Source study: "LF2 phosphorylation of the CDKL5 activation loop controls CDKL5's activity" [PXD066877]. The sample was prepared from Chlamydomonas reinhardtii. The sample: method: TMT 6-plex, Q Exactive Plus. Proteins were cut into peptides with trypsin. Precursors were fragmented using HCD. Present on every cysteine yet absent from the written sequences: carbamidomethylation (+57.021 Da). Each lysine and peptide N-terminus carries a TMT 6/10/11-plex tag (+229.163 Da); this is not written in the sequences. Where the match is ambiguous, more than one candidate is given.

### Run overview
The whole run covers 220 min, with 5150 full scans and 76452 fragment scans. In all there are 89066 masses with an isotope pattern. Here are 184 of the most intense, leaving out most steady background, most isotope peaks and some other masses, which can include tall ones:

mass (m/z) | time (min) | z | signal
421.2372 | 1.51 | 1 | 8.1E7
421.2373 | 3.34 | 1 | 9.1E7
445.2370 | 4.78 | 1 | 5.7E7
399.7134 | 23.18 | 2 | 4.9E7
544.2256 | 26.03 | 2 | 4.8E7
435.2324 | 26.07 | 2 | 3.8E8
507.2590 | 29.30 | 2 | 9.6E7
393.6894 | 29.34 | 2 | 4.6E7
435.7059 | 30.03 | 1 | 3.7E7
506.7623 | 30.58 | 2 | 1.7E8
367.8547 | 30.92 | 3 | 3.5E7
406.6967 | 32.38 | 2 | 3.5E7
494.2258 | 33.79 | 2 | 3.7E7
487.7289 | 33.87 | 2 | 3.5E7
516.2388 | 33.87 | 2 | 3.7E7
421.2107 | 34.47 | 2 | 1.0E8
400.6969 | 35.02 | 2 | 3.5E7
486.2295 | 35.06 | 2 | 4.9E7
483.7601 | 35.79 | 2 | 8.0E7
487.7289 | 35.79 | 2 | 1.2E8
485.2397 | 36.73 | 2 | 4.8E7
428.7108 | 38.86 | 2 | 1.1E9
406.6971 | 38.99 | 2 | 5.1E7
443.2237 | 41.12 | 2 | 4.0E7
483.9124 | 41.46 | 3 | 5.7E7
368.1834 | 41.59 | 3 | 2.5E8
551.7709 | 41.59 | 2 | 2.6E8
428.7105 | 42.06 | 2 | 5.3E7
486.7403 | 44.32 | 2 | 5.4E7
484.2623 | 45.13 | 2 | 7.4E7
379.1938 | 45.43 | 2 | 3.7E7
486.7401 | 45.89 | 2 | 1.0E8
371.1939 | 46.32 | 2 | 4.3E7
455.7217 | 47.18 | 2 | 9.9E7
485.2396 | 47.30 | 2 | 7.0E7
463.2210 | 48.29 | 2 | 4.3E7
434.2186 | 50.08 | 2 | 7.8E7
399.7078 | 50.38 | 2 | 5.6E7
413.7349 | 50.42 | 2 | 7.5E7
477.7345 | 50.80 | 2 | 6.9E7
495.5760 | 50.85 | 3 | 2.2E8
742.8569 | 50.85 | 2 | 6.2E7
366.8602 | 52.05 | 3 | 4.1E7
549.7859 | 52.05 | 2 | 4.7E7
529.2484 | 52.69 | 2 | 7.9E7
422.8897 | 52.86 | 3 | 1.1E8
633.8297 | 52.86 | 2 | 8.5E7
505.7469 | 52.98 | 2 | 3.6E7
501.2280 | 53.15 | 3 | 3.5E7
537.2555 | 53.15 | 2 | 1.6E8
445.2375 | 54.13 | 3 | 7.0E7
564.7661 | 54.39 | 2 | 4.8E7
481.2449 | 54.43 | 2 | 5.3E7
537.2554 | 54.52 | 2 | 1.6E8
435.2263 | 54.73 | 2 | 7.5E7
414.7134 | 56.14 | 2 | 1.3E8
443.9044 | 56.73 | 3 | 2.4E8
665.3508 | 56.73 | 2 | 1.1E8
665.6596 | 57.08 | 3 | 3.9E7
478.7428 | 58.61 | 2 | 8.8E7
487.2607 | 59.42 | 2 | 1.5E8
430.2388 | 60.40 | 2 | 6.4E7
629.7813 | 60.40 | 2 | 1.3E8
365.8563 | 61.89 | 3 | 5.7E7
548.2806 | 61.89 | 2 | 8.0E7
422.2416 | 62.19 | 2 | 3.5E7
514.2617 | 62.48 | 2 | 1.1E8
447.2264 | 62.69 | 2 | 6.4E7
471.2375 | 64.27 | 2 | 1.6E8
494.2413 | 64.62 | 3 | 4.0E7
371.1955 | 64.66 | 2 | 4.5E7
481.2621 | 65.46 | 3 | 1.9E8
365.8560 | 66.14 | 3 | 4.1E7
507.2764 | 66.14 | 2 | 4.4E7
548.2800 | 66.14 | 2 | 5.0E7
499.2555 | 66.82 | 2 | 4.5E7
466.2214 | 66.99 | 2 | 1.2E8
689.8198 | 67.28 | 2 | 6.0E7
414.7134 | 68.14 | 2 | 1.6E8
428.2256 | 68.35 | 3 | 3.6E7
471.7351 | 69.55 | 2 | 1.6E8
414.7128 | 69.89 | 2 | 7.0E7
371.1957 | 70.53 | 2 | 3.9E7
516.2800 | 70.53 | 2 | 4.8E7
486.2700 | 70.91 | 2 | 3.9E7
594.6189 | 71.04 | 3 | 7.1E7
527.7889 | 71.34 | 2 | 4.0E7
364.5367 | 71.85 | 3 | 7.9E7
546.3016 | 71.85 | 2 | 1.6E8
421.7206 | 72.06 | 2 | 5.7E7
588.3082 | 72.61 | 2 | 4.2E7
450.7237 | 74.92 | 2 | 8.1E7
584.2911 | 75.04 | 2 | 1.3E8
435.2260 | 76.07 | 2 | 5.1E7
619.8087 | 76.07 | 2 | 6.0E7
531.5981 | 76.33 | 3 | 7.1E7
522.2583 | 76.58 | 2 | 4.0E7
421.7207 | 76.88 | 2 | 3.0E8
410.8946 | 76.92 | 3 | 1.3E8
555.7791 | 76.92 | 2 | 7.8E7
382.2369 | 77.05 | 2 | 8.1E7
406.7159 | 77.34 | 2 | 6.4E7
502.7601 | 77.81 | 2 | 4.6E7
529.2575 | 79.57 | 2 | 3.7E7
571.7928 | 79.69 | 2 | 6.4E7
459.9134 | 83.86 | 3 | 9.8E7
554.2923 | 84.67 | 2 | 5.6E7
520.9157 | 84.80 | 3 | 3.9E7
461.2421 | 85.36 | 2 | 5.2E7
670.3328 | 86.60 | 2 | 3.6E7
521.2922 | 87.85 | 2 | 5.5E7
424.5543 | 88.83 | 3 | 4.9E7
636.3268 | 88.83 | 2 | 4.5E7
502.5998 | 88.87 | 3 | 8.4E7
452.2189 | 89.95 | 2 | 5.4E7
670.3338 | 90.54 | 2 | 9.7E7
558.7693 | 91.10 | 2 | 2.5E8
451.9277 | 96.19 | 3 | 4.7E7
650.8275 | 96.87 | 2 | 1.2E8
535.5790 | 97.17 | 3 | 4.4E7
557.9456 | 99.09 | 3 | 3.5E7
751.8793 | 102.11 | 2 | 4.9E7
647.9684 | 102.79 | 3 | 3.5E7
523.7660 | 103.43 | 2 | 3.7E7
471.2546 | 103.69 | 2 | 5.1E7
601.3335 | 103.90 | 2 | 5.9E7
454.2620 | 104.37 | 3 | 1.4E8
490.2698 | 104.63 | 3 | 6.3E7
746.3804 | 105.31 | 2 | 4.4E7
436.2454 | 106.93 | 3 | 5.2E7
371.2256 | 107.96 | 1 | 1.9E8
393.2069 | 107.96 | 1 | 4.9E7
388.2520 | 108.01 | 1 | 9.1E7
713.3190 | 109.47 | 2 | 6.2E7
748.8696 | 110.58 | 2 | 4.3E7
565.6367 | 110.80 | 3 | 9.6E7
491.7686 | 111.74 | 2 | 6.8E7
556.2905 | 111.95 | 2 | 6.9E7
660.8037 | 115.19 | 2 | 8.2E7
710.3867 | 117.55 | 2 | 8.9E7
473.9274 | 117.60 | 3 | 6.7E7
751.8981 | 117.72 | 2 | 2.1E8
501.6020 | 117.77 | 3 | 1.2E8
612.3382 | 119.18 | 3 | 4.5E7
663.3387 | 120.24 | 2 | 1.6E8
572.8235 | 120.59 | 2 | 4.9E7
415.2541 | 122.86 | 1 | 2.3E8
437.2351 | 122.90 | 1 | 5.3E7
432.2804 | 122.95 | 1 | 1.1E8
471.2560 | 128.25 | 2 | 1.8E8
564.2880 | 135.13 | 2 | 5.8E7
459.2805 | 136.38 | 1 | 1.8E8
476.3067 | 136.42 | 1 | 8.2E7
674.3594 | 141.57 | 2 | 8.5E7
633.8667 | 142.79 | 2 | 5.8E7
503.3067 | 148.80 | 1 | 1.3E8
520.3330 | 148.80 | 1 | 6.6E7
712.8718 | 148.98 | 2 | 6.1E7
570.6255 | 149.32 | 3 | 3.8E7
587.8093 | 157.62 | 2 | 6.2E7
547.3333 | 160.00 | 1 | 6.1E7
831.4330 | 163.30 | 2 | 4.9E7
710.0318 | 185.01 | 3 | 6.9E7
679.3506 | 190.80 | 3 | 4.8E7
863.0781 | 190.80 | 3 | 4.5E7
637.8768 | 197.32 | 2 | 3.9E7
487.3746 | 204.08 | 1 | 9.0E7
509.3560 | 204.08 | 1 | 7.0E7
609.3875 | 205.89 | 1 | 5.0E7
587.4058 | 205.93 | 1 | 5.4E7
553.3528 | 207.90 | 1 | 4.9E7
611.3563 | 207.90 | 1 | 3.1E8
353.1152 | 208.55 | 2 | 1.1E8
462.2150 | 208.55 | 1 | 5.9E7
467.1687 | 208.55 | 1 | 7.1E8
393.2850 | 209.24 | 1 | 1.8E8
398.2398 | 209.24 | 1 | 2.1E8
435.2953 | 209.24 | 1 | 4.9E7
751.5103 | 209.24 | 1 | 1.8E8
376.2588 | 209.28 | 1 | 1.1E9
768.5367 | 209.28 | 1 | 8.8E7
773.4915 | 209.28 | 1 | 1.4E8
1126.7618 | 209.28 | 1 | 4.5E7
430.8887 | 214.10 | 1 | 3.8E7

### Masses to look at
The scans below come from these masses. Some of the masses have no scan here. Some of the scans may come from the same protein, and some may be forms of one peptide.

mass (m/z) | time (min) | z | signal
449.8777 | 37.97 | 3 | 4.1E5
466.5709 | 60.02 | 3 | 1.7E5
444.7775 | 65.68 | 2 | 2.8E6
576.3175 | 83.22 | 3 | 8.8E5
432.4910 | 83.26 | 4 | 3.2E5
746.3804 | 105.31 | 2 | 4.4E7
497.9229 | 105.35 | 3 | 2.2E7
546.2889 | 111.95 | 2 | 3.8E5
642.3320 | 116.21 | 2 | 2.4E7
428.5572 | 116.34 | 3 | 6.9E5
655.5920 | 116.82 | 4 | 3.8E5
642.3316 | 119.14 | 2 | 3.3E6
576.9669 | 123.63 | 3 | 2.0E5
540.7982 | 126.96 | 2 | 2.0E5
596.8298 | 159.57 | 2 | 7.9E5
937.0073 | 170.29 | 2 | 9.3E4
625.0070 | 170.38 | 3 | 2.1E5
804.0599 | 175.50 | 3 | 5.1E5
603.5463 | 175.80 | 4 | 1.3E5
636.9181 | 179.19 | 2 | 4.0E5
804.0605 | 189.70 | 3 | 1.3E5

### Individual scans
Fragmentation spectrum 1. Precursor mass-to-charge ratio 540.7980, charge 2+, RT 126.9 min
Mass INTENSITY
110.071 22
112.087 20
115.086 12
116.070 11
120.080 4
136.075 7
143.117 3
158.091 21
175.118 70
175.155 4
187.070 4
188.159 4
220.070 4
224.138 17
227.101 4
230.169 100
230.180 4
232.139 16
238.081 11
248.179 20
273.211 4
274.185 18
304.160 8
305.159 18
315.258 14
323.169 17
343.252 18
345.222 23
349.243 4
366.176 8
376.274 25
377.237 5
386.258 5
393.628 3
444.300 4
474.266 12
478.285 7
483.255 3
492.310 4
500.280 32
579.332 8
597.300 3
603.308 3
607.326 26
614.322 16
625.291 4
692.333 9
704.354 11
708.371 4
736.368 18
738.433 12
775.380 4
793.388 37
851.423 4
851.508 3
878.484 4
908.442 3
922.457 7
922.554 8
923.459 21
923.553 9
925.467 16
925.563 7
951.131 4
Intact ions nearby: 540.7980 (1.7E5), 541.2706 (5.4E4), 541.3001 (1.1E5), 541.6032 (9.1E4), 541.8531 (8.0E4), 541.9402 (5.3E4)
Ranked matches:
1) FTEEGIR (confidence 99%)
Fragment ions: y1+ (175.118), y3+ (345.222), y4+ (474.266), y5+ (603.308), y6+ (704.354), b1+ (377.237), b2+ (478.285), b3+ (607.326), b4+ (736.368), b5+ (793.388), y1-NH3+ (158.091), b5-H2O+ (775.380), a1+ (349.243), a3+ (579.332), a4+ (708.371), R-NH3 immonium (112.087), F immonium (120.080), intact tag (230.169)

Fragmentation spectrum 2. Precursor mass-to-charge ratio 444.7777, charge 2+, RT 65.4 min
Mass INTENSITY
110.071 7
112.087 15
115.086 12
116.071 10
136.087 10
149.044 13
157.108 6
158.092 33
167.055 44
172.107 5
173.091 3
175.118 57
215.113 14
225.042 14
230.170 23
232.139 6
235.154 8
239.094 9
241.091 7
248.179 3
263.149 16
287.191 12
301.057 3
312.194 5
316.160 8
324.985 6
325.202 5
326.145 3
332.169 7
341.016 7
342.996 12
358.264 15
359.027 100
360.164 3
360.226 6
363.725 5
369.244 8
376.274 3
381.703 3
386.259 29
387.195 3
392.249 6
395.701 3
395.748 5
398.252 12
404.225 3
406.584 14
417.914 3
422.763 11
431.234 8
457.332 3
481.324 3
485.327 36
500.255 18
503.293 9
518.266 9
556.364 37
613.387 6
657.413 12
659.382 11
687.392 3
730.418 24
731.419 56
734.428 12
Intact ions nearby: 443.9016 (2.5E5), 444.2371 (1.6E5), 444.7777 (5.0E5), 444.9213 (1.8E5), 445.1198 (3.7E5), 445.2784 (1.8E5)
Ranked matches:
1) GVVATGR (confidence 99%)
Fragment ions: y1+ (175.118), y2+ (232.139), y4+ (404.225), y5+ (503.293), b1+ (287.191), b2+ (386.259), b3+ (485.327), b4+ (556.364), b5+ (657.413), y1-H2O+ (157.108), y1-NH3+ (158.092), y2-NH3+ (215.113), y3-NH3+ (316.160), y4-NH3+ (387.195), a2+ (358.264), a3+ (457.332), R-NH3 immonium (112.087), intact tag (230.170)

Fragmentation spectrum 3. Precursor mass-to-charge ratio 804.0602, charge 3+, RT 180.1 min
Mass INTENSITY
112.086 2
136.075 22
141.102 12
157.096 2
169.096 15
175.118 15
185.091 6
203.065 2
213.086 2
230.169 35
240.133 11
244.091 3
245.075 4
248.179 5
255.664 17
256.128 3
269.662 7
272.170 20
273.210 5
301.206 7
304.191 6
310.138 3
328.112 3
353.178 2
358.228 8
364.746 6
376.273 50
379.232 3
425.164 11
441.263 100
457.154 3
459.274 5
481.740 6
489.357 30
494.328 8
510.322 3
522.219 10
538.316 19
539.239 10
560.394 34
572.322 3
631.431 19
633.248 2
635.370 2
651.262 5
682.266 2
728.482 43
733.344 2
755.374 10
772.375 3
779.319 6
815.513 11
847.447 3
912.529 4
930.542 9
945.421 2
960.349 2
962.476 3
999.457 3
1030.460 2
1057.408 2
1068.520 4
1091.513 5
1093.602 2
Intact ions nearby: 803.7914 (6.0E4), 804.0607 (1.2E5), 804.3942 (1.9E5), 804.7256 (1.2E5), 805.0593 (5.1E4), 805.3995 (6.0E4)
Ranked matches:
1) AGT[Phospho]PPPDDEQYDSPAALK (confidence 99%)
Fragment ions: y1+ (376.273), y2+ (489.357), y3+ (560.394), y4+ (631.431), y5+ (728.482), y5++ (364.746), y6+ (815.513), y7+ (930.542), y8+ (1093.602), b1+ (301.206), b2+ (358.228), b3+ (539.239), b5+ (733.344), b7+ (945.421), y7-H2O+ (912.529), b3-H3PO4+ (441.263), b4-H3PO4+ (538.316), b5-H3PO4+ (635.370), b7-H3PO4+ (847.447), b8-H3PO4+ (962.476), b9-H3PO4+ (1091.513), a1+ (273.210), internal-PA-CO (141.102), internal-SP-CO (157.096), internal-PA (169.096), internal-SP (185.091), internal-DS (203.065), internal-PD (213.086), internal-PAA (240.133), internal-DE (245.075), internal-SPA (256.128), internal-PPD (310.138), internal-PDD (328.112), internal-PPDD (425.164), internal-PDDE (457.154), internal-PPPDD (522.219), internal-PPPDDE (651.262), internal-PPDDEQ (682.266), Y immonium (136.075), intact tag (230.169)

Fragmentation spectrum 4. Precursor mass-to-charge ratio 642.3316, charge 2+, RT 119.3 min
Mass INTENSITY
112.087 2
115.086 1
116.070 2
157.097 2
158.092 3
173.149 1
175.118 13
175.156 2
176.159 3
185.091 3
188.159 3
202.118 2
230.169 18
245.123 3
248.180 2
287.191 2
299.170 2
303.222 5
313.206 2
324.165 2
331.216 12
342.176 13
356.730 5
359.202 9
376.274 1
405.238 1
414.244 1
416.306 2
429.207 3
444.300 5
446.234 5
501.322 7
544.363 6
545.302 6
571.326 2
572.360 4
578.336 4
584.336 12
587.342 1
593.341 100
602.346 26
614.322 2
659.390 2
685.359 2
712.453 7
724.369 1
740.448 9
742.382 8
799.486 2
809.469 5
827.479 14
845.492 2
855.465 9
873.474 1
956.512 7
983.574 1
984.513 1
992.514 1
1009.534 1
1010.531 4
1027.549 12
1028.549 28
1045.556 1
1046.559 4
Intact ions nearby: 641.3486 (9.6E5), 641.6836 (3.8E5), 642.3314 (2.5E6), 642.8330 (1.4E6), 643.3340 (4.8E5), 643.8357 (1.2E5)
Ranked matches:
1) TLGAS[Phospho]VSPSR (confidence 98%)
Fragment ions: y1+ (175.118), y3+ (359.202), y4+ (446.234), y5+ (545.302), b1+ (331.216), b2+ (444.300), b3+ (501.322), b4+ (572.360), y1-NH3+ (158.092), y2-NH3+ (245.123), y3-NH3+ (342.176), y4-NH3+ (429.207), y6-H3PO4+ (614.322), y7-H3PO4+ (685.359), y8-H3PO4+ (742.382), y9-H3PO4+ (855.465), b6-H3PO4+ (740.448), b7-H3PO4+ (827.479), a1+ (303.222), a2+ (416.306), a4+ (544.363), precursor-H3PO4++ (593.341), internal-SP-CO (157.097), internal-SP (185.091), R-NH3 immonium (112.087), intact tag (230.169)

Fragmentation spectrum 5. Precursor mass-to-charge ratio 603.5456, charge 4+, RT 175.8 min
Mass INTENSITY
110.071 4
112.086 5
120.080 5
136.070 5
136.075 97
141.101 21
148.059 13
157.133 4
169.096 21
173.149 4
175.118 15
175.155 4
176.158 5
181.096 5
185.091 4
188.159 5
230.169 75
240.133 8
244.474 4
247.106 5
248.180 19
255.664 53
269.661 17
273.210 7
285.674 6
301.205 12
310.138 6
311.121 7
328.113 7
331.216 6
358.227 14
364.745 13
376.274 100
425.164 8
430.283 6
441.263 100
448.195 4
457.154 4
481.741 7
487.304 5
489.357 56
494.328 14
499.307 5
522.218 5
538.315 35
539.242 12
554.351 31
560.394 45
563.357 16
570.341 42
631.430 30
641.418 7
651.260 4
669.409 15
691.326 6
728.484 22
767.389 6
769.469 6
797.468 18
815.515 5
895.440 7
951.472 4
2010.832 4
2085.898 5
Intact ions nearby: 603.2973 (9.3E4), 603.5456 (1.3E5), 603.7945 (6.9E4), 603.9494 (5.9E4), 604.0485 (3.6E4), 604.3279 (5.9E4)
Ranked matches:
1) AGT[Phospho]PPPDDEQYDSPAALK with an M+1 precursor (confidence 99%)
Fragment ions: y1+ (376.274), y2+ (489.357), y3+ (560.394), y4+ (631.430), y5+ (728.484), y5++ (364.745), y6+ (815.515), b1+ (301.205), b2+ (358.227), b3+ (539.242), b3-H3PO4+ (441.263), b4-H3PO4+ (538.315), a1+ (273.210), internal-PA-CO (141.101), internal-PA (169.096), internal-SP (185.091), internal-PAA (240.133), internal-PPD (310.138), internal-PDD (328.113), internal-PPDD (425.164), internal-PDDE (457.154), internal-PPPDD (522.218), internal-PPPDDE (651.260), Y immonium (136.075), intact tag (230.169)

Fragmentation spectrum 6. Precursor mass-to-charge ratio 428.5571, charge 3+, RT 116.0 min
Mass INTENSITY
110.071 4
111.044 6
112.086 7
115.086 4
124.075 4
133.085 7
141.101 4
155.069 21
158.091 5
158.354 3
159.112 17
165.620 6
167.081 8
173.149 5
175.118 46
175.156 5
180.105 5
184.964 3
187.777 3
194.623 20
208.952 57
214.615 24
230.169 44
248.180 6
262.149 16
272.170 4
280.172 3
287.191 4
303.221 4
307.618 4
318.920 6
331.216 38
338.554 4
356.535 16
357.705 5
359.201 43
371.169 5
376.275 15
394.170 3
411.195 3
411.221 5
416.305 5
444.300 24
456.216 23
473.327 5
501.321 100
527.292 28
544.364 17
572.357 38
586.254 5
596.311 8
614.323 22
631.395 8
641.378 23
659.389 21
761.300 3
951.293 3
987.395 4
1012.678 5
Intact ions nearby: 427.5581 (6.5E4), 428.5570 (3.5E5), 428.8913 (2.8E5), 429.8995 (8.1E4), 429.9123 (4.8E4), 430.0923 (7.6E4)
The same neutral mass as scan 4, at another charge, but 3 min earlier. A modification may sit on another residue here, which would move the fragments between the two sites. Recurring here: scan 4's b1+, b2+, b3+, b4+, y1+ and y3+.
Ranked matches:
1) TLGASVS[Phospho]PSR (confidence 99%)
Fragment ions: y1+ (175.118), y2+ (262.149), y3+ (359.201), y3++ (180.105), b1+ (331.216), b2+ (444.300), b3+ (501.321), b4+ (572.357), b5+ (659.389), y1-NH3+ (158.091), y4-H3PO4++ (214.615), y5-H3PO4+ (527.292), y6-H3PO4+ (614.323), b5-H2O+ (641.378), a1+ (303.221), a2+ (416.305), a3+ (473.327), a4+ (544.364), a5+ (631.395), R-NH3 immonium (112.086), intact tag (230.169)

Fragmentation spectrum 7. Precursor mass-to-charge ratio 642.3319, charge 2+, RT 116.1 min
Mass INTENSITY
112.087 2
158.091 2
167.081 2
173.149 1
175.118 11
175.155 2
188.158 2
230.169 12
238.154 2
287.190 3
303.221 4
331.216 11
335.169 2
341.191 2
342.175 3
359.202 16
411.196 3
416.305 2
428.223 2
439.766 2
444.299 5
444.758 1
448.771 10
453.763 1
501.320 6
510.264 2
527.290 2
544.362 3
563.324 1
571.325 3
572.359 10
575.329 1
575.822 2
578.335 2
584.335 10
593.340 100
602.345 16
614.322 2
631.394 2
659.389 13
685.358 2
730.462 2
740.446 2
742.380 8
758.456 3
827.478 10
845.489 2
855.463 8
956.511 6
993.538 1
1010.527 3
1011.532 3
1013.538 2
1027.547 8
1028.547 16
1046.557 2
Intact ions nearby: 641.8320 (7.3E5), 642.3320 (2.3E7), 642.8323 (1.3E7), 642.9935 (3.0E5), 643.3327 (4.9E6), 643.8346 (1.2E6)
Same neutral mass as scan 6, in a different charge state and at about the same time. The peaks in common include scan 6's b1+, b2+, b3+, b4+, b5+, y1+ and y3+.
Ranked matches:
1) TLGASVS[Phospho]PSR (confidence 98%)
Fragment ions: y1+ (175.118), y3+ (359.202), b1+ (331.216), b2+ (444.299), b3+ (501.320), b4+ (572.359), b5+ (659.389), b6+ (758.456), y1-NH3+ (158.091), y3-H2O+ (341.191), y3-NH3+ (342.175), y4-H3PO4+ (428.223), y5-H3PO4+ (527.290), y6-H3PO4+ (614.322), y7-H3PO4+ (685.358), y8-H3PO4+ (742.380), y9-H3PO4+ (855.463), b6-H2O+ (740.446), b7-H3PO4+ (827.478), a1+ (303.221), a2+ (416.305), a4+ (544.362), a5+ (631.394), a6+ (730.462), precursor-H3PO4++ (593.340), R-NH3 immonium (112.087), intact tag (230.169)

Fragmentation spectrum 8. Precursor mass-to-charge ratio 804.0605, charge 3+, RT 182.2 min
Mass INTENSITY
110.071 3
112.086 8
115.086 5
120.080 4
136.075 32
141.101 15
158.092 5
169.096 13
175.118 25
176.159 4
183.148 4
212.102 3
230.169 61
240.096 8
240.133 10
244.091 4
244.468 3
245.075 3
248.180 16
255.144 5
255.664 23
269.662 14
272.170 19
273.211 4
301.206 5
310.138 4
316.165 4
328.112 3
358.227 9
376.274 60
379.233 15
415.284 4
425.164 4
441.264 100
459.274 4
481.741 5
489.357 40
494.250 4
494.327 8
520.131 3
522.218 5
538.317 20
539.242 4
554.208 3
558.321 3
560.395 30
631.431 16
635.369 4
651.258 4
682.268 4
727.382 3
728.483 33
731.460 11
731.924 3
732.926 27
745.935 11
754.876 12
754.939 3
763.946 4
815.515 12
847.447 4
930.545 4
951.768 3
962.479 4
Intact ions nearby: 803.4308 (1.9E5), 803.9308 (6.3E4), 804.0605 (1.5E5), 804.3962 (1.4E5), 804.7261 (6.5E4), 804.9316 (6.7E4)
Same precursor as scan 3, but 2 min later. Shared peaks include that scan's b3+, y1+, y2+, y3+, y4+, y5+, y6+ and y7+.
Ranked matches:
1) AGT[Phospho]PPPDDEQYDSPAALK (confidence 99%)
Fragment ions: y1+ (376.274), y2+ (489.357), y3+ (560.395), y4+ (631.431), y5+ (728.483), y6+ (815.515), y7+ (930.545), b1+ (301.206), b2+ (358.227), b3+ (539.242), b3-H3PO4+ (441.264), b4-H3PO4+ (538.317), b5-H3PO4+ (635.369), b7-H3PO4+ (847.447), b8-H3PO4+ (962.479), a1+ (273.211), internal-PA-CO (141.101), internal-PA (169.096), internal-PAA (240.133), internal-DE (245.075), internal-PPD (310.138), internal-PDD (328.112), internal-PPDD (425.164), internal-PPPDD (522.218), internal-PPDDE (554.208), internal-PPPDDE (651.258), internal-PPDDEQ (682.268), Y immonium (136.075), intact tag (230.169)

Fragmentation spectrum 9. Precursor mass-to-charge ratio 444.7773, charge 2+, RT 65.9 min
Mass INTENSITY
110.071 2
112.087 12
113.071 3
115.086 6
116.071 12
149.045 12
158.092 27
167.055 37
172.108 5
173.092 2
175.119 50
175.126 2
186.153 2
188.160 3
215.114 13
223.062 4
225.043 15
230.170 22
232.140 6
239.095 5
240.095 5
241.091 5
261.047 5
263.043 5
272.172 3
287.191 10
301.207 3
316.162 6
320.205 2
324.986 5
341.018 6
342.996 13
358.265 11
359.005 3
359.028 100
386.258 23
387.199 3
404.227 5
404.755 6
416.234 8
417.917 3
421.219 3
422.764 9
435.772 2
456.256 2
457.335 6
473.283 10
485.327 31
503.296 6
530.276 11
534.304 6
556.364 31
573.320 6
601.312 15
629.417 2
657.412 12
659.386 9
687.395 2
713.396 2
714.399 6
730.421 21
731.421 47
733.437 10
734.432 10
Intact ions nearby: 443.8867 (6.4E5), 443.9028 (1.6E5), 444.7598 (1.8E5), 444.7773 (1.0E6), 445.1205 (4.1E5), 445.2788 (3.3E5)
Same precursor as scan 2. Recurring here: scan 2's b2+, b3+, b4+, b5+, y1+, y2+, y4+ and y5+.
Ranked matches:
1) GVVATGR (confidence 99%)
Fragment ions: y1+ (175.119), y2+ (232.140), y4+ (404.227), y5+ (503.296), b1+ (287.191), b2+ (386.258), b3+ (485.327), b4+ (556.364), b5+ (657.412), y1-NH3+ (158.092), y2-NH3+ (215.114), y3-NH3+ (316.162), y4-NH3+ (387.199), a2+ (358.265), a3+ (457.335), a5+ (629.417), precursor-H2O++ (435.772), R-NH3 immonium (112.087), intact tag (230.170)

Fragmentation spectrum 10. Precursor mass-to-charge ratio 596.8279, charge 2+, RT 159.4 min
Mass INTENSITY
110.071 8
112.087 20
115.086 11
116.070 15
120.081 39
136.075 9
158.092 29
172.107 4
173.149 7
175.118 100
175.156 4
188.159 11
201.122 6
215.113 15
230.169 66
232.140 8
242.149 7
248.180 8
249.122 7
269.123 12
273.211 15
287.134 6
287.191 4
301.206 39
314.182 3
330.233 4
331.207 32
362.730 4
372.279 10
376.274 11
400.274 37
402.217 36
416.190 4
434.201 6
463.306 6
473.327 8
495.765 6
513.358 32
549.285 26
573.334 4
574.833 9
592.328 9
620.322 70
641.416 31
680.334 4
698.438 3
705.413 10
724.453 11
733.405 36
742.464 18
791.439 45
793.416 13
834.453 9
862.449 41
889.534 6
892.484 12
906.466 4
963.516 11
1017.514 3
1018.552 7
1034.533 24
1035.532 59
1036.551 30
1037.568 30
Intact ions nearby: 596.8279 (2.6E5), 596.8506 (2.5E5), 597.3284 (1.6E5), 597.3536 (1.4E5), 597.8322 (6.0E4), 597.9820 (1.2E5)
Ranked matches:
1) GDFAIEVGR (confidence 99%)
Fragment ions: y1+ (175.118), y2+ (232.140), y3+ (331.207), y5+ (573.334), y7+ (791.439), y8+ (906.466), b1+ (287.191), b2+ (402.217), b3+ (549.285), b4+ (620.322), b5+ (733.405), b6+ (862.449), y1-NH3+ (158.092), y2-NH3+ (215.113), y3-NH3+ (314.182), a4+ (592.328), a5+ (705.413), a6+ (834.453), R-NH3 immonium (112.087), F immonium (120.081), intact tag (230.169)
Probably mixed in: AVLQTFER, charge 2, m/z 596.85; its peaks: b2+ (400.274), b3+ (513.358), b4+ (641.416), y5+ (680.334), b5+ (742.464), y6+ (793.416), b6+ (889.534), y7+ (892.484)

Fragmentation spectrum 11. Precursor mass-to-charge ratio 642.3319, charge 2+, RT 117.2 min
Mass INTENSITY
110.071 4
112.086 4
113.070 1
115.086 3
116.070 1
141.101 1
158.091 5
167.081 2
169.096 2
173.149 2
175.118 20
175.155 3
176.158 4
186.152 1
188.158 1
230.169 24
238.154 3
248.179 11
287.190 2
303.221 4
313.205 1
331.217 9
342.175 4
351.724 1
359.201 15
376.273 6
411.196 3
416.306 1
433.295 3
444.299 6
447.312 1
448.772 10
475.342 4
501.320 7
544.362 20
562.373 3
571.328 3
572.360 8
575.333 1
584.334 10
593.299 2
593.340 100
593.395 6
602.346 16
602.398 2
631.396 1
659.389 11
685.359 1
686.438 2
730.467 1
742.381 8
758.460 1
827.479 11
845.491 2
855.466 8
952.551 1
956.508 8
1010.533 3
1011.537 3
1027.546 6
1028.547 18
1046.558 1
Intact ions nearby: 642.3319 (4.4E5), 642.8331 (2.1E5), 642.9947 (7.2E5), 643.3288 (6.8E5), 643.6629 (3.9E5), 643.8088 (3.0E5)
Same precursor as scan 7. The peaks in common include scan 7's b1+, b2+, b3+, b4+, b5+, b6+, y1+ and y3+.
Ranked matches:
1) TLGASVS[Phospho]PSR (confidence 99%)
Fragment ions: y1+ (175.118), y3+ (359.201), b1+ (331.217), b2+ (444.299), b3+ (501.320), b4+ (572.360), b5+ (659.389), b6+ (758.460), y1-NH3+ (158.091), y3-NH3+ (342.175), y7-H3PO4+ (685.359), y8-H3PO4+ (742.381), y9-H3PO4+ (855.466), b7-H3PO4+ (827.479), a1+ (303.221), a2+ (416.306), a4+ (544.362), a5+ (631.396), a6+ (730.467), precursor-H3PO4++ (593.340), R-NH3 immonium (112.086), intact tag (230.169)

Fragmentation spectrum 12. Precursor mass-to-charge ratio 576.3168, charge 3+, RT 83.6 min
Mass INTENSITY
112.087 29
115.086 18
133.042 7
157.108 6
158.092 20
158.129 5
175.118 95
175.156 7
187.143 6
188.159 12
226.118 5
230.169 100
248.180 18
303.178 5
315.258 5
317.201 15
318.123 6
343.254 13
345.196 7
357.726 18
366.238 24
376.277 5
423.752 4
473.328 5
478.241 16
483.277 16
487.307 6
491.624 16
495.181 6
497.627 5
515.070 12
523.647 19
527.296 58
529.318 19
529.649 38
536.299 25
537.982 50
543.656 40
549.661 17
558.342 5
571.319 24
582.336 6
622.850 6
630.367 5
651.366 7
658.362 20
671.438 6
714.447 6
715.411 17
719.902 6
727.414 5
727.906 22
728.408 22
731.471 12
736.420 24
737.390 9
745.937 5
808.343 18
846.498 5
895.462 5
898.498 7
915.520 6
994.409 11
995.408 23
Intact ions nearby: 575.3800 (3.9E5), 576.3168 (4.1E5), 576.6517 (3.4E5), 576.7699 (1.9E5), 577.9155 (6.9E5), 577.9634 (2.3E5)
Ranked matches:
1) LGSARS[Phospho]DKAQR (confidence 99%)
Fragment ions: y1+ (175.118), y2+ (303.178), y4+ (731.471), y4++ (366.238), y5+ (846.498), y5++ (423.752), b1+ (343.254), b3+ (487.307), b4+ (558.342), b5+ (714.447), b5++ (357.726), y1-H2O+ (157.108), y1-NH3+ (158.092), y6-H3PO4+ (915.520), b7-H3PO4+ (898.498), a1+ (315.258), precursor-H3PO4+++ (543.656), R-NH3 immonium (112.087), intact tag (230.169)
Probably mixed in: DIAECCR, charge 2, m/z 576.77; its peaks: y3+ (495.181), b3+ (529.318), b4+ (658.362), y6+ (808.343)

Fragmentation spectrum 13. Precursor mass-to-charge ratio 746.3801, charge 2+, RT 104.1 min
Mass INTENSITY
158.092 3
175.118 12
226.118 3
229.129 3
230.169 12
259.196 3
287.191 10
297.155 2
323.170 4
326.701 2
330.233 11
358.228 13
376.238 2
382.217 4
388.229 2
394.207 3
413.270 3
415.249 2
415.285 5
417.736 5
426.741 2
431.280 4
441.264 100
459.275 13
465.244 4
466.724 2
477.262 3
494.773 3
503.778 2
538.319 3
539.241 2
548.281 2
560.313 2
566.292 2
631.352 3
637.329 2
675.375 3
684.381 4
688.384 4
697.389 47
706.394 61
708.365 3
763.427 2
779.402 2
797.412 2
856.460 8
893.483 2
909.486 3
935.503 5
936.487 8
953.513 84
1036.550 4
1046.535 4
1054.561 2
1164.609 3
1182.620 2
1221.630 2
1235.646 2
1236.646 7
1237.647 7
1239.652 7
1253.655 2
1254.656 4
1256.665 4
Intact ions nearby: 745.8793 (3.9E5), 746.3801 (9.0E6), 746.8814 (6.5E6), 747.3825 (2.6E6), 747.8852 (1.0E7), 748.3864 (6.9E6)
Ranked matches:
1) GAT[Phospho]PPQAATAAAR (confidence 99%)
Fragment ions: y1+ (175.118), y4+ (388.229), y6+ (560.313), y7+ (631.352), y9+ (856.460), y10+ (953.513), y10++ (477.262), b1+ (287.191), b2+ (358.228), b3+ (539.241), y1-NH3+ (158.092), y2-NH3+ (229.129), y10-H2O+ (935.503), y10-NH3+ (936.487), y11-H3PO4+ (1036.550), b3-H3PO4+ (441.264), b4-H3PO4+ (538.319), b6-H3PO4+ (763.427), a1+ (259.196), a2+ (330.233), precursor-H3PO4++ (697.389), internal-PQ (226.118), internal-PQA (297.155), internal-PPQ (323.170), internal-PPQA (394.207), internal-PPQAA (465.244), internal-PPQAAT (566.292), intact tag (230.169)

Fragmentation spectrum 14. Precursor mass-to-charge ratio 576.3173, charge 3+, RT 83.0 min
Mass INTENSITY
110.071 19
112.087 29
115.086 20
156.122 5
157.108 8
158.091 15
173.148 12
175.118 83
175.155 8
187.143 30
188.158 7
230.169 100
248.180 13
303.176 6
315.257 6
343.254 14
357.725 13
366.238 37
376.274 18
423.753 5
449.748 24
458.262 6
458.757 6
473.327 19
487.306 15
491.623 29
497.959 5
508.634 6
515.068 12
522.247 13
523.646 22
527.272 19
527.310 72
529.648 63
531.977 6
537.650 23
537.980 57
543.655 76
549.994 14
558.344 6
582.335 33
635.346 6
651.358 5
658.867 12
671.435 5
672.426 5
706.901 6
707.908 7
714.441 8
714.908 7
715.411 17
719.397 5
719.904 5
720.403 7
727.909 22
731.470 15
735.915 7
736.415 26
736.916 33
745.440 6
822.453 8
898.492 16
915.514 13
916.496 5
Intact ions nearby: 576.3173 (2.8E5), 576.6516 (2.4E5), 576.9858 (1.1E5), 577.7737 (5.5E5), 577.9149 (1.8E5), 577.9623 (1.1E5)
Same precursor as scan 12. Recurring here: that scan's b4+, b5+, b5++, y1+, y2+, y4+, y4++ and y5++.
Ranked matches:
1) LGSARS[Phospho]DKAQR (confidence 99%)
Fragment ions: y1+ (175.118), y2+ (303.176), y4+ (731.470), y4++ (366.238), y5++ (423.753), b1+ (343.254), b3+ (487.306), b4+ (558.344), b5+ (714.441), b5++ (357.725), y1-H2O+ (157.108), y1-NH3+ (158.091), y6-H3PO4+ (915.514), y6-H3PO4++ (458.262), b7-H3PO4+ (898.492), b7-H3PO4++ (449.748), a1+ (315.257), precursor-H3PO4+++ (543.655), R-NH3 immonium (112.087), intact tag (230.169)

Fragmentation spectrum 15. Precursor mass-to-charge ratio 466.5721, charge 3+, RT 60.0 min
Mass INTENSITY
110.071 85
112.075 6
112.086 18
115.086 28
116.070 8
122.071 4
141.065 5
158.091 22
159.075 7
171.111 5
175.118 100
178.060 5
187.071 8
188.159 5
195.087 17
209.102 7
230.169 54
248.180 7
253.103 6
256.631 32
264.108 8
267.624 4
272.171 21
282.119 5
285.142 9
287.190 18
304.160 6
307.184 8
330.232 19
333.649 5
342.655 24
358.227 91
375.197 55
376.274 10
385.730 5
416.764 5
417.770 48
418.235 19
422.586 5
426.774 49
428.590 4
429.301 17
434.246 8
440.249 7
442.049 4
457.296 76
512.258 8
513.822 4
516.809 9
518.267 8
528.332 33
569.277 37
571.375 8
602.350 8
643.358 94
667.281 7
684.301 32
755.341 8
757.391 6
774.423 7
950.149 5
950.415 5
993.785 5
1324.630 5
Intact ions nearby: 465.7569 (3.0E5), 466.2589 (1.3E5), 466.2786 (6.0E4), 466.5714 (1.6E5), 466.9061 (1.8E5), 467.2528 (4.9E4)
Ranked matches:
1) GAVADAN[Deamidated]GHAER (confidence 90%)
Fragment ions: y1+ (175.118), y2+ (304.160), y3+ (375.197), y4+ (512.258), y4++ (256.631), y5+ (569.277), y5++ (285.142), y6+ (684.301), y6++ (342.655), y7+ (755.341), b1+ (287.190), b2+ (358.227), b3+ (457.296), b4+ (528.332), b5+ (643.358), y1-NH3+ (158.091), y6-NH3+ (667.281), y6-H2O++ (333.649), a2+ (330.232), a3+ (429.301), internal-AD-CO (159.075), internal-AV (171.111), internal-AD (187.071), internal-GH (195.087), internal-HA (209.102), H immonium (110.071), R-NH3 immonium (112.086), intact tag (230.169)

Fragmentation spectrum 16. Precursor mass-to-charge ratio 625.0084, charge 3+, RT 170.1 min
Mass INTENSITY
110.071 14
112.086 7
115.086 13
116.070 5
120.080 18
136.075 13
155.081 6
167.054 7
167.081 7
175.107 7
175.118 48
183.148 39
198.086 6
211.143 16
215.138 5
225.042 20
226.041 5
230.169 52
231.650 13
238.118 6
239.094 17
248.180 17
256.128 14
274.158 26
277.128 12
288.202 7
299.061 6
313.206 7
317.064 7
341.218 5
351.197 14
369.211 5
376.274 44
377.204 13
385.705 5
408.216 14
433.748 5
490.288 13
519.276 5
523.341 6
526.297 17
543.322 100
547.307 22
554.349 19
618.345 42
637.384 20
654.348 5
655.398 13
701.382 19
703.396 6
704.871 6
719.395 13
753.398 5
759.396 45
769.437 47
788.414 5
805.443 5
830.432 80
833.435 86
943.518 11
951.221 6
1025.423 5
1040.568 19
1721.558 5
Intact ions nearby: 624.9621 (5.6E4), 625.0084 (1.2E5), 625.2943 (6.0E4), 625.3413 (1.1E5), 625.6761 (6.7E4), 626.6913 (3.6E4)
Ranked matches:
1) M[Oxidation]IGATNPLASEPGTIR (confidence 99%)
Fragment ions: y1+ (175.118), y2+ (288.202), y5+ (543.322), y7+ (759.396), y8+ (830.432), y9+ (943.518), y10+ (1040.568), b1+ (377.204), b2+ (490.288), b3+ (547.307), b4+ (618.345), b5+ (719.395), b6+ (833.435), y5-NH3+ (526.297), y6-H2O+ (654.348), b4-CH4SO+ (554.349), b5-CH4SO+ (655.398), b5-H2O+ (701.382), b6-CH4SO+ (769.437), a6+ (805.443), internal-PG (155.081), internal-PL-CO (183.148), internal-PL (211.143), internal-TI (215.138), internal-PGT-H2O (238.118), internal-PGT (256.128), internal-PLAS (369.211), R-NH3 immonium (112.086), intact tag (230.169)

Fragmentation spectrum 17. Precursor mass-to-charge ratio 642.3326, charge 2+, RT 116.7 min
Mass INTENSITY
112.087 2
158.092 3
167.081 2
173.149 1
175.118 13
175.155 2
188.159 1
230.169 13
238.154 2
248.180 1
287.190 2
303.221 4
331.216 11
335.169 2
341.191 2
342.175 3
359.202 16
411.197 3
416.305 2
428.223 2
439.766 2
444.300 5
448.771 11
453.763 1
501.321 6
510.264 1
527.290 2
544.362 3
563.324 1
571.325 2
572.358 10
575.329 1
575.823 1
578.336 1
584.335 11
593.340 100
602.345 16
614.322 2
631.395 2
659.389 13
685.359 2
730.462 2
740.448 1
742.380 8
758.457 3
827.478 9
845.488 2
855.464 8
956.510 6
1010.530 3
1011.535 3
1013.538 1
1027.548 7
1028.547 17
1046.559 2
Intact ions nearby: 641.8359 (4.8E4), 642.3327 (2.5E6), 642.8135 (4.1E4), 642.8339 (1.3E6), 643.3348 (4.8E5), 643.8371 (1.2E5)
The same neutral mass as scan 6, at another charge. Shared peaks include that scan's b1+, b2+, b3+, b4+, b5+, y1+ and y3+.
Ranked matches:
1) TLGASVS[Phospho]PSR (confidence 98%)
Fragment ions: y1+ (175.118), y3+ (359.202), b1+ (331.216), b2+ (444.300), b3+ (501.321), b4+ (572.358), b5+ (659.389), b6+ (758.457), y1-NH3+ (158.092), y3-H2O+ (341.191), y3-NH3+ (342.175), y4-H3PO4+ (428.223), y5-H3PO4+ (527.290), y6-H3PO4+ (614.322), y7-H3PO4+ (685.359), y8-H3PO4+ (742.380), y9-H3PO4+ (855.464), b6-H2O+ (740.448), b7-H3PO4+ (827.478), a1+ (303.221), a2+ (416.305), a4+ (544.362), a5+ (631.395), a6+ (730.462), precursor-H3PO4++ (593.340), R-NH3 immonium (112.087), intact tag (230.169)

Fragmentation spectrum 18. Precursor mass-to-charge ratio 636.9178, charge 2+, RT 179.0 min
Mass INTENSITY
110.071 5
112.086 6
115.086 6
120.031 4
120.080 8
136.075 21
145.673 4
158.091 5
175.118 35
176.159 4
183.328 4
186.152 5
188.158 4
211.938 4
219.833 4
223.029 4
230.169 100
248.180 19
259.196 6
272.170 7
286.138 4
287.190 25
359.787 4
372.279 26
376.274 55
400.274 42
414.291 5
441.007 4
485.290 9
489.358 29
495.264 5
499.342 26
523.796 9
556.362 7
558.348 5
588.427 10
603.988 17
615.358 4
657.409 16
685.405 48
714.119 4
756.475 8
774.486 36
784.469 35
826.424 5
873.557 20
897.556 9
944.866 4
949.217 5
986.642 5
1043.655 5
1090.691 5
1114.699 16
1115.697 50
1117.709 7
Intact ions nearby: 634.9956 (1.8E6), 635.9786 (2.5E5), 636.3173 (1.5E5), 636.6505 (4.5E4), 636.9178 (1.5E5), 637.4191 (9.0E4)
Ranked matches:
1) GLVGEVIK (confidence 99%)
Fragment ions: y1+ (376.274), y2+ (489.358), y3+ (588.427), y5+ (774.486), y6+ (873.557), y7+ (986.642), b1+ (287.190), b2+ (400.274), b3+ (499.342), b4+ (556.362), b5+ (685.405), b6+ (784.469), b7+ (897.556), y5-H2O+ (756.475), a1+ (259.196), a2+ (372.279), a5+ (657.409), internal-VGE (286.138), intact tag (230.169)

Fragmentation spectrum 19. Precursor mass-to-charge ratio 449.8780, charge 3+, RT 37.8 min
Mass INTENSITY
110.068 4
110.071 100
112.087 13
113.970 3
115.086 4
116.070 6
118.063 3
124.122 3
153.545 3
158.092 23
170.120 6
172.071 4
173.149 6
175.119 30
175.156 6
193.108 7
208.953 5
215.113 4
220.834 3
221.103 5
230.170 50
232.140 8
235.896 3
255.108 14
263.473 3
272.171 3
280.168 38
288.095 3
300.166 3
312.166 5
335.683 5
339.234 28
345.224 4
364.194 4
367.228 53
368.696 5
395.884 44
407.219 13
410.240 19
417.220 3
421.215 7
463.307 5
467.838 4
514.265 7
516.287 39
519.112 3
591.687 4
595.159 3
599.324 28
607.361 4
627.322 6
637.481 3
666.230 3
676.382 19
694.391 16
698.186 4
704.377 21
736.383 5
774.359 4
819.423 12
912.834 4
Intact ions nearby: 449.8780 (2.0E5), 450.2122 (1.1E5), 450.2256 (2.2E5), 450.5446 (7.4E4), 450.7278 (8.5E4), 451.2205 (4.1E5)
Ranked matches:
1) HM[Oxidation]HT[Phospho]GNLGR (confidence 95%)
Fragment ions: y1+ (175.119), y2+ (232.140), y3+ (345.224), y5+ (516.287), b1+ (367.228), b2+ (514.265), y1-NH3+ (158.092), y2-NH3+ (215.113), y6-H3PO4+ (599.324), y6-H3PO4++ (300.166), y7-H3PO4+ (736.383), y7-H3PO4++ (368.696), a1+ (339.234), precursor-H3PO4+++ (417.220), internal-GN (172.071), H immonium (110.071), R-NH3 immonium (112.087), intact tag (230.170)

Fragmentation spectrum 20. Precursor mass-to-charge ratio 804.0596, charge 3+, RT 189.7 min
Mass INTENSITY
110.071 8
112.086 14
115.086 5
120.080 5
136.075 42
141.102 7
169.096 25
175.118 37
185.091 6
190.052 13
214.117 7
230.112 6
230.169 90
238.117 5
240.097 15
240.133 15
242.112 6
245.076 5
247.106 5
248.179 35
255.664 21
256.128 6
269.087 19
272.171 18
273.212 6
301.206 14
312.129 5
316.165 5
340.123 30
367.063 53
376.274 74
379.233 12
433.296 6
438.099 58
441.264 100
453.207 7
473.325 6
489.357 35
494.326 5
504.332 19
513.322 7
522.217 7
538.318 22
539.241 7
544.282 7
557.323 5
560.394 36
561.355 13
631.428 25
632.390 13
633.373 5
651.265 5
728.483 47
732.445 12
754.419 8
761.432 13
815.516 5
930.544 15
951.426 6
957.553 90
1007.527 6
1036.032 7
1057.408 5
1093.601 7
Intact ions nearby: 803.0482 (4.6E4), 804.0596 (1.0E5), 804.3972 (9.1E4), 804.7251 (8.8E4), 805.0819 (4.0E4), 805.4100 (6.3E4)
The same precursor as scan 3, but 10 min later. Shared peaks include scan 3's y1+, y2+, y3+, y4+, y5+, y6+, y7+ and y8+.
Ranked matches:
1) AGT[Phospho]PPPDDEQYDSPAALK (confidence 99%)
Fragment ions: y1+ (376.274), y2+ (489.357), y3+ (560.394), y4+ (631.428), y5+ (728.483), y6+ (815.516), y7+ (930.544), y8+ (1093.601), b1+ (301.206), b3+ (539.241), b3-H3PO4+ (441.264), b4-H3PO4+ (538.318), a1+ (273.212), internal-SPA-H2O (238.117), internal-PAA (240.133), internal-SPA (256.128), internal-PPPDD (522.217), Y immonium (136.075), intact tag (230.169)

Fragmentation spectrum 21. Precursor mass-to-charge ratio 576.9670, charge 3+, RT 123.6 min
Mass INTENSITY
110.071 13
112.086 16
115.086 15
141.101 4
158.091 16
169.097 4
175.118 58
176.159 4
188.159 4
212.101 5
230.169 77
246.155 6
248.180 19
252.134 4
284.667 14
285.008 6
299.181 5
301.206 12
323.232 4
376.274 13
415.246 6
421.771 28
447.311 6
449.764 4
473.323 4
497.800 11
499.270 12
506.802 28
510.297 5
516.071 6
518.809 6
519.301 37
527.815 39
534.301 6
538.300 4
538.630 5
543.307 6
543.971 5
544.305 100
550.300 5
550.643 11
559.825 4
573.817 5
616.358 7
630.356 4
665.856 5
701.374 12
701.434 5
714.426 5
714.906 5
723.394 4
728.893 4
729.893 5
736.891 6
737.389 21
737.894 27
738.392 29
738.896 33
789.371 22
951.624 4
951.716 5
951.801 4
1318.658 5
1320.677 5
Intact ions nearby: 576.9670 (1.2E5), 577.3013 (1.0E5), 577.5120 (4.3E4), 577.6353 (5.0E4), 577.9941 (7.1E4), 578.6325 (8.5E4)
Ranked matches:
1) ANQMDKLGS[Phospho]AR (confidence 95%)
Fragment ions: y1+ (175.118), y2+ (246.155), b1+ (301.206), b2+ (415.246), b3+ (543.307), b5+ (789.371), b6++ (573.817), b7++ (630.356), y1-NH3+ (158.091), y6-H3PO4++ (421.771), y10-H3PO4++ (665.856), b10-H3PO4++ (728.893), precursor-H3PO4+++ (544.305), R-NH3 immonium (112.086), intact tag (230.169)

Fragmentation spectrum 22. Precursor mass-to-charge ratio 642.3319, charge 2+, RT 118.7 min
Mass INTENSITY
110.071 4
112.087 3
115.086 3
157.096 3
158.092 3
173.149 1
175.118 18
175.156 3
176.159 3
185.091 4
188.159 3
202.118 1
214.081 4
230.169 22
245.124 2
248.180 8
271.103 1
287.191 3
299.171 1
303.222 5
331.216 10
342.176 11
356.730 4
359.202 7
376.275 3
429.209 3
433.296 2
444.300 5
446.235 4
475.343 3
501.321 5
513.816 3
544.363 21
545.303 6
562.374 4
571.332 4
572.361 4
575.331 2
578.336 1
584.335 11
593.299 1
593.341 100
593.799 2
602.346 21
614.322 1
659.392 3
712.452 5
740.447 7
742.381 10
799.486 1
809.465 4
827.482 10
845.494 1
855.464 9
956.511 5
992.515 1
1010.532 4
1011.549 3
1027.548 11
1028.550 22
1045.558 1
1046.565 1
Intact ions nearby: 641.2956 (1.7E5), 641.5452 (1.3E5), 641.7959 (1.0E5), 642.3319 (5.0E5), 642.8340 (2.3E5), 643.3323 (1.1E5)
The same precursor as scan 7, but 3 min later. A modification may sit on another residue here, which would move the fragments between the two sites. Recurring here: scan 7's b1+, b2+, b3+, b4+, y1+ and y3+.
Ranked matches:
1) TLGAS[Phospho]VSPSR (confidence 98%)
Fragment ions: y1+ (175.118), y3+ (359.202), y4+ (446.235), y5+ (545.303), b1+ (331.216), b2+ (444.300), b3+ (501.321), b4+ (572.361), y1-NH3+ (158.092), y2-NH3+ (245.124), y3-NH3+ (342.176), y4-NH3+ (429.209), y6-H3PO4+ (614.322), y8-H3PO4+ (742.381), y9-H3PO4+ (855.464), b6-H3PO4+ (740.447), b7-H3PO4+ (827.482), a1+ (303.222), a4+ (544.363), precursor-H3PO4++ (593.341), internal-SP-CO (157.096), internal-SP (185.091), R-NH3 immonium (112.087), intact tag (230.169)

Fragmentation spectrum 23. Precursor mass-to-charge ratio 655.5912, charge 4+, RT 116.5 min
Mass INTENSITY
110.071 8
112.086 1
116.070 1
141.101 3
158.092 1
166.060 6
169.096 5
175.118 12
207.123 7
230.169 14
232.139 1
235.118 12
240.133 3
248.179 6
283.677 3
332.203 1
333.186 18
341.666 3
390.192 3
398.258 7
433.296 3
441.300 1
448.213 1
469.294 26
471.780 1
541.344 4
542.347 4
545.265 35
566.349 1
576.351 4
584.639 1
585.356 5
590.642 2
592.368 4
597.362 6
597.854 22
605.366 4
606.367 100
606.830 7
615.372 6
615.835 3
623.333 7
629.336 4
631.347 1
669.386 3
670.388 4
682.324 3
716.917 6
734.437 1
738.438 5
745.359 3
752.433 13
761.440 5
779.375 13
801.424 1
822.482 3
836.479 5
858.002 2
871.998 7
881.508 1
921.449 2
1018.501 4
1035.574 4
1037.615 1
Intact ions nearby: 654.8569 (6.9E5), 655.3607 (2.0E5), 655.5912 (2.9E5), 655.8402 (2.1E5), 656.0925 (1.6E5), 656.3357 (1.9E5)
Ranked matches:
1) PAAPPAGSKS[Phospho]AGAPAAPHPDTGR (confidence 55%)
2) PAAPPAGS[Phospho]KSAGAPAAPHPDTGR (confidence 45%)
Fragment ions for the leading candidate: y1+ (175.118), y2+ (232.139), y3+ (333.186), y4+ (448.213), y5+ (545.265), y6+ (682.324), y6++ (341.666), y7+ (779.375), y7++ (390.192), y9+ (921.449), y10+ (1018.501), b2+ (398.258), b3+ (469.294), b4+ (566.349), b6+ (734.437), b13++ (801.424), y1-NH3+ (158.092), b12-H3PO4++ (716.917), b13-H3PO4++ (752.433), b15-H3PO4++ (836.479), b16-H3PO4++ (871.998), a3+ (441.300), internal-AAP (240.133), H immonium (110.071), R-NH3 immonium (112.086), intact tag (230.169)

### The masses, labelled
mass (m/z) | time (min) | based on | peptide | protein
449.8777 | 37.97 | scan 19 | HM[Oxidation]HT[Phospho]GNLGR | CPC1
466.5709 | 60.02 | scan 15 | GAVADAN[Deamidated]GHAER | CPC1
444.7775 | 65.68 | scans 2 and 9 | GVVATGR | Nucleoside diphosphate kinase (A8J9H8)
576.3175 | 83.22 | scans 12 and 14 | LGSARS[Phospho]DKAQR | CPC1
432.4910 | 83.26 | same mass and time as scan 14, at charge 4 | LGSARS[Phospho]DKAQR | CPC1
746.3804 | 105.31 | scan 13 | GAT[Phospho]PPQAATAAAR | CPC1
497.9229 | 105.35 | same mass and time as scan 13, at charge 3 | GAT[Phospho]PPQAATAAAR | CPC1
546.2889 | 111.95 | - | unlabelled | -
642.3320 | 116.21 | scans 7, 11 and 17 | TLGASVS[Phospho]PSR | CPC1
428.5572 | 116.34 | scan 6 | TLGASVS[Phospho]PSR | CPC1
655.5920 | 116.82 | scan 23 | PAAPPAGSKS[Phospho]AGAPAAPHPDTGR (site uncertain) | CPC1
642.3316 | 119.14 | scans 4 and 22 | TLGAS[Phospho]VSPSR | CPC1
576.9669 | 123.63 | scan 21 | ANQMDKLGS[Phospho]AR | CPC1
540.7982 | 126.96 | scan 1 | FTEEGIR | CPC1
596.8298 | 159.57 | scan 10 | GDFAIEVGR | Nucleoside diphosphate kinase (A8J9H8)
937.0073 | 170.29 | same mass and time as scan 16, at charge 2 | M[Oxidation]IGATNPLASEPGTIR | Nucleoside diphosphate kinase (A8J9H8)
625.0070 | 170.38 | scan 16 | M[Oxidation]IGATNPLASEPGTIR | Nucleoside diphosphate kinase (A8J9H8)
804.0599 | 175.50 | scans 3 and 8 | AGT[Phospho]PPPDDEQYDSPAALK | CPC1
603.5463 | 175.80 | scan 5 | AGT[Phospho]PPPDDEQYDSPAALK with an M+1 precursor | CPC1
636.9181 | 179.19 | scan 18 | GLVGEVIK | Nucleoside diphosphate kinase (A8J9H8)
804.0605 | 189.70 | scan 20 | AGT[Phospho]PPPDDEQYDSPAALK | CPC1

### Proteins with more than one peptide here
- Scans 1, 3, 4, 5, 6, 7, 8, 11, 12, 13, 14, 15, 17, 19, 20, 21, 22 and 23: 9 peptides of Central pair complex 1 (CPC1, Q6J4H1). These scans cover residues 111-129, 175-181, 206-222, 741-763, 1021-1032, 1731-1748 and 1863-1875 of its 1929 residues.
- Scans 2, 9, 10, 16 and 18: 4 peptides of Nucleoside diphosphate kinase (CHLRE_16g650550v5, A8J9H8). These scans cover residues 18-25, 81-87 and 89-113 of its 150 residues.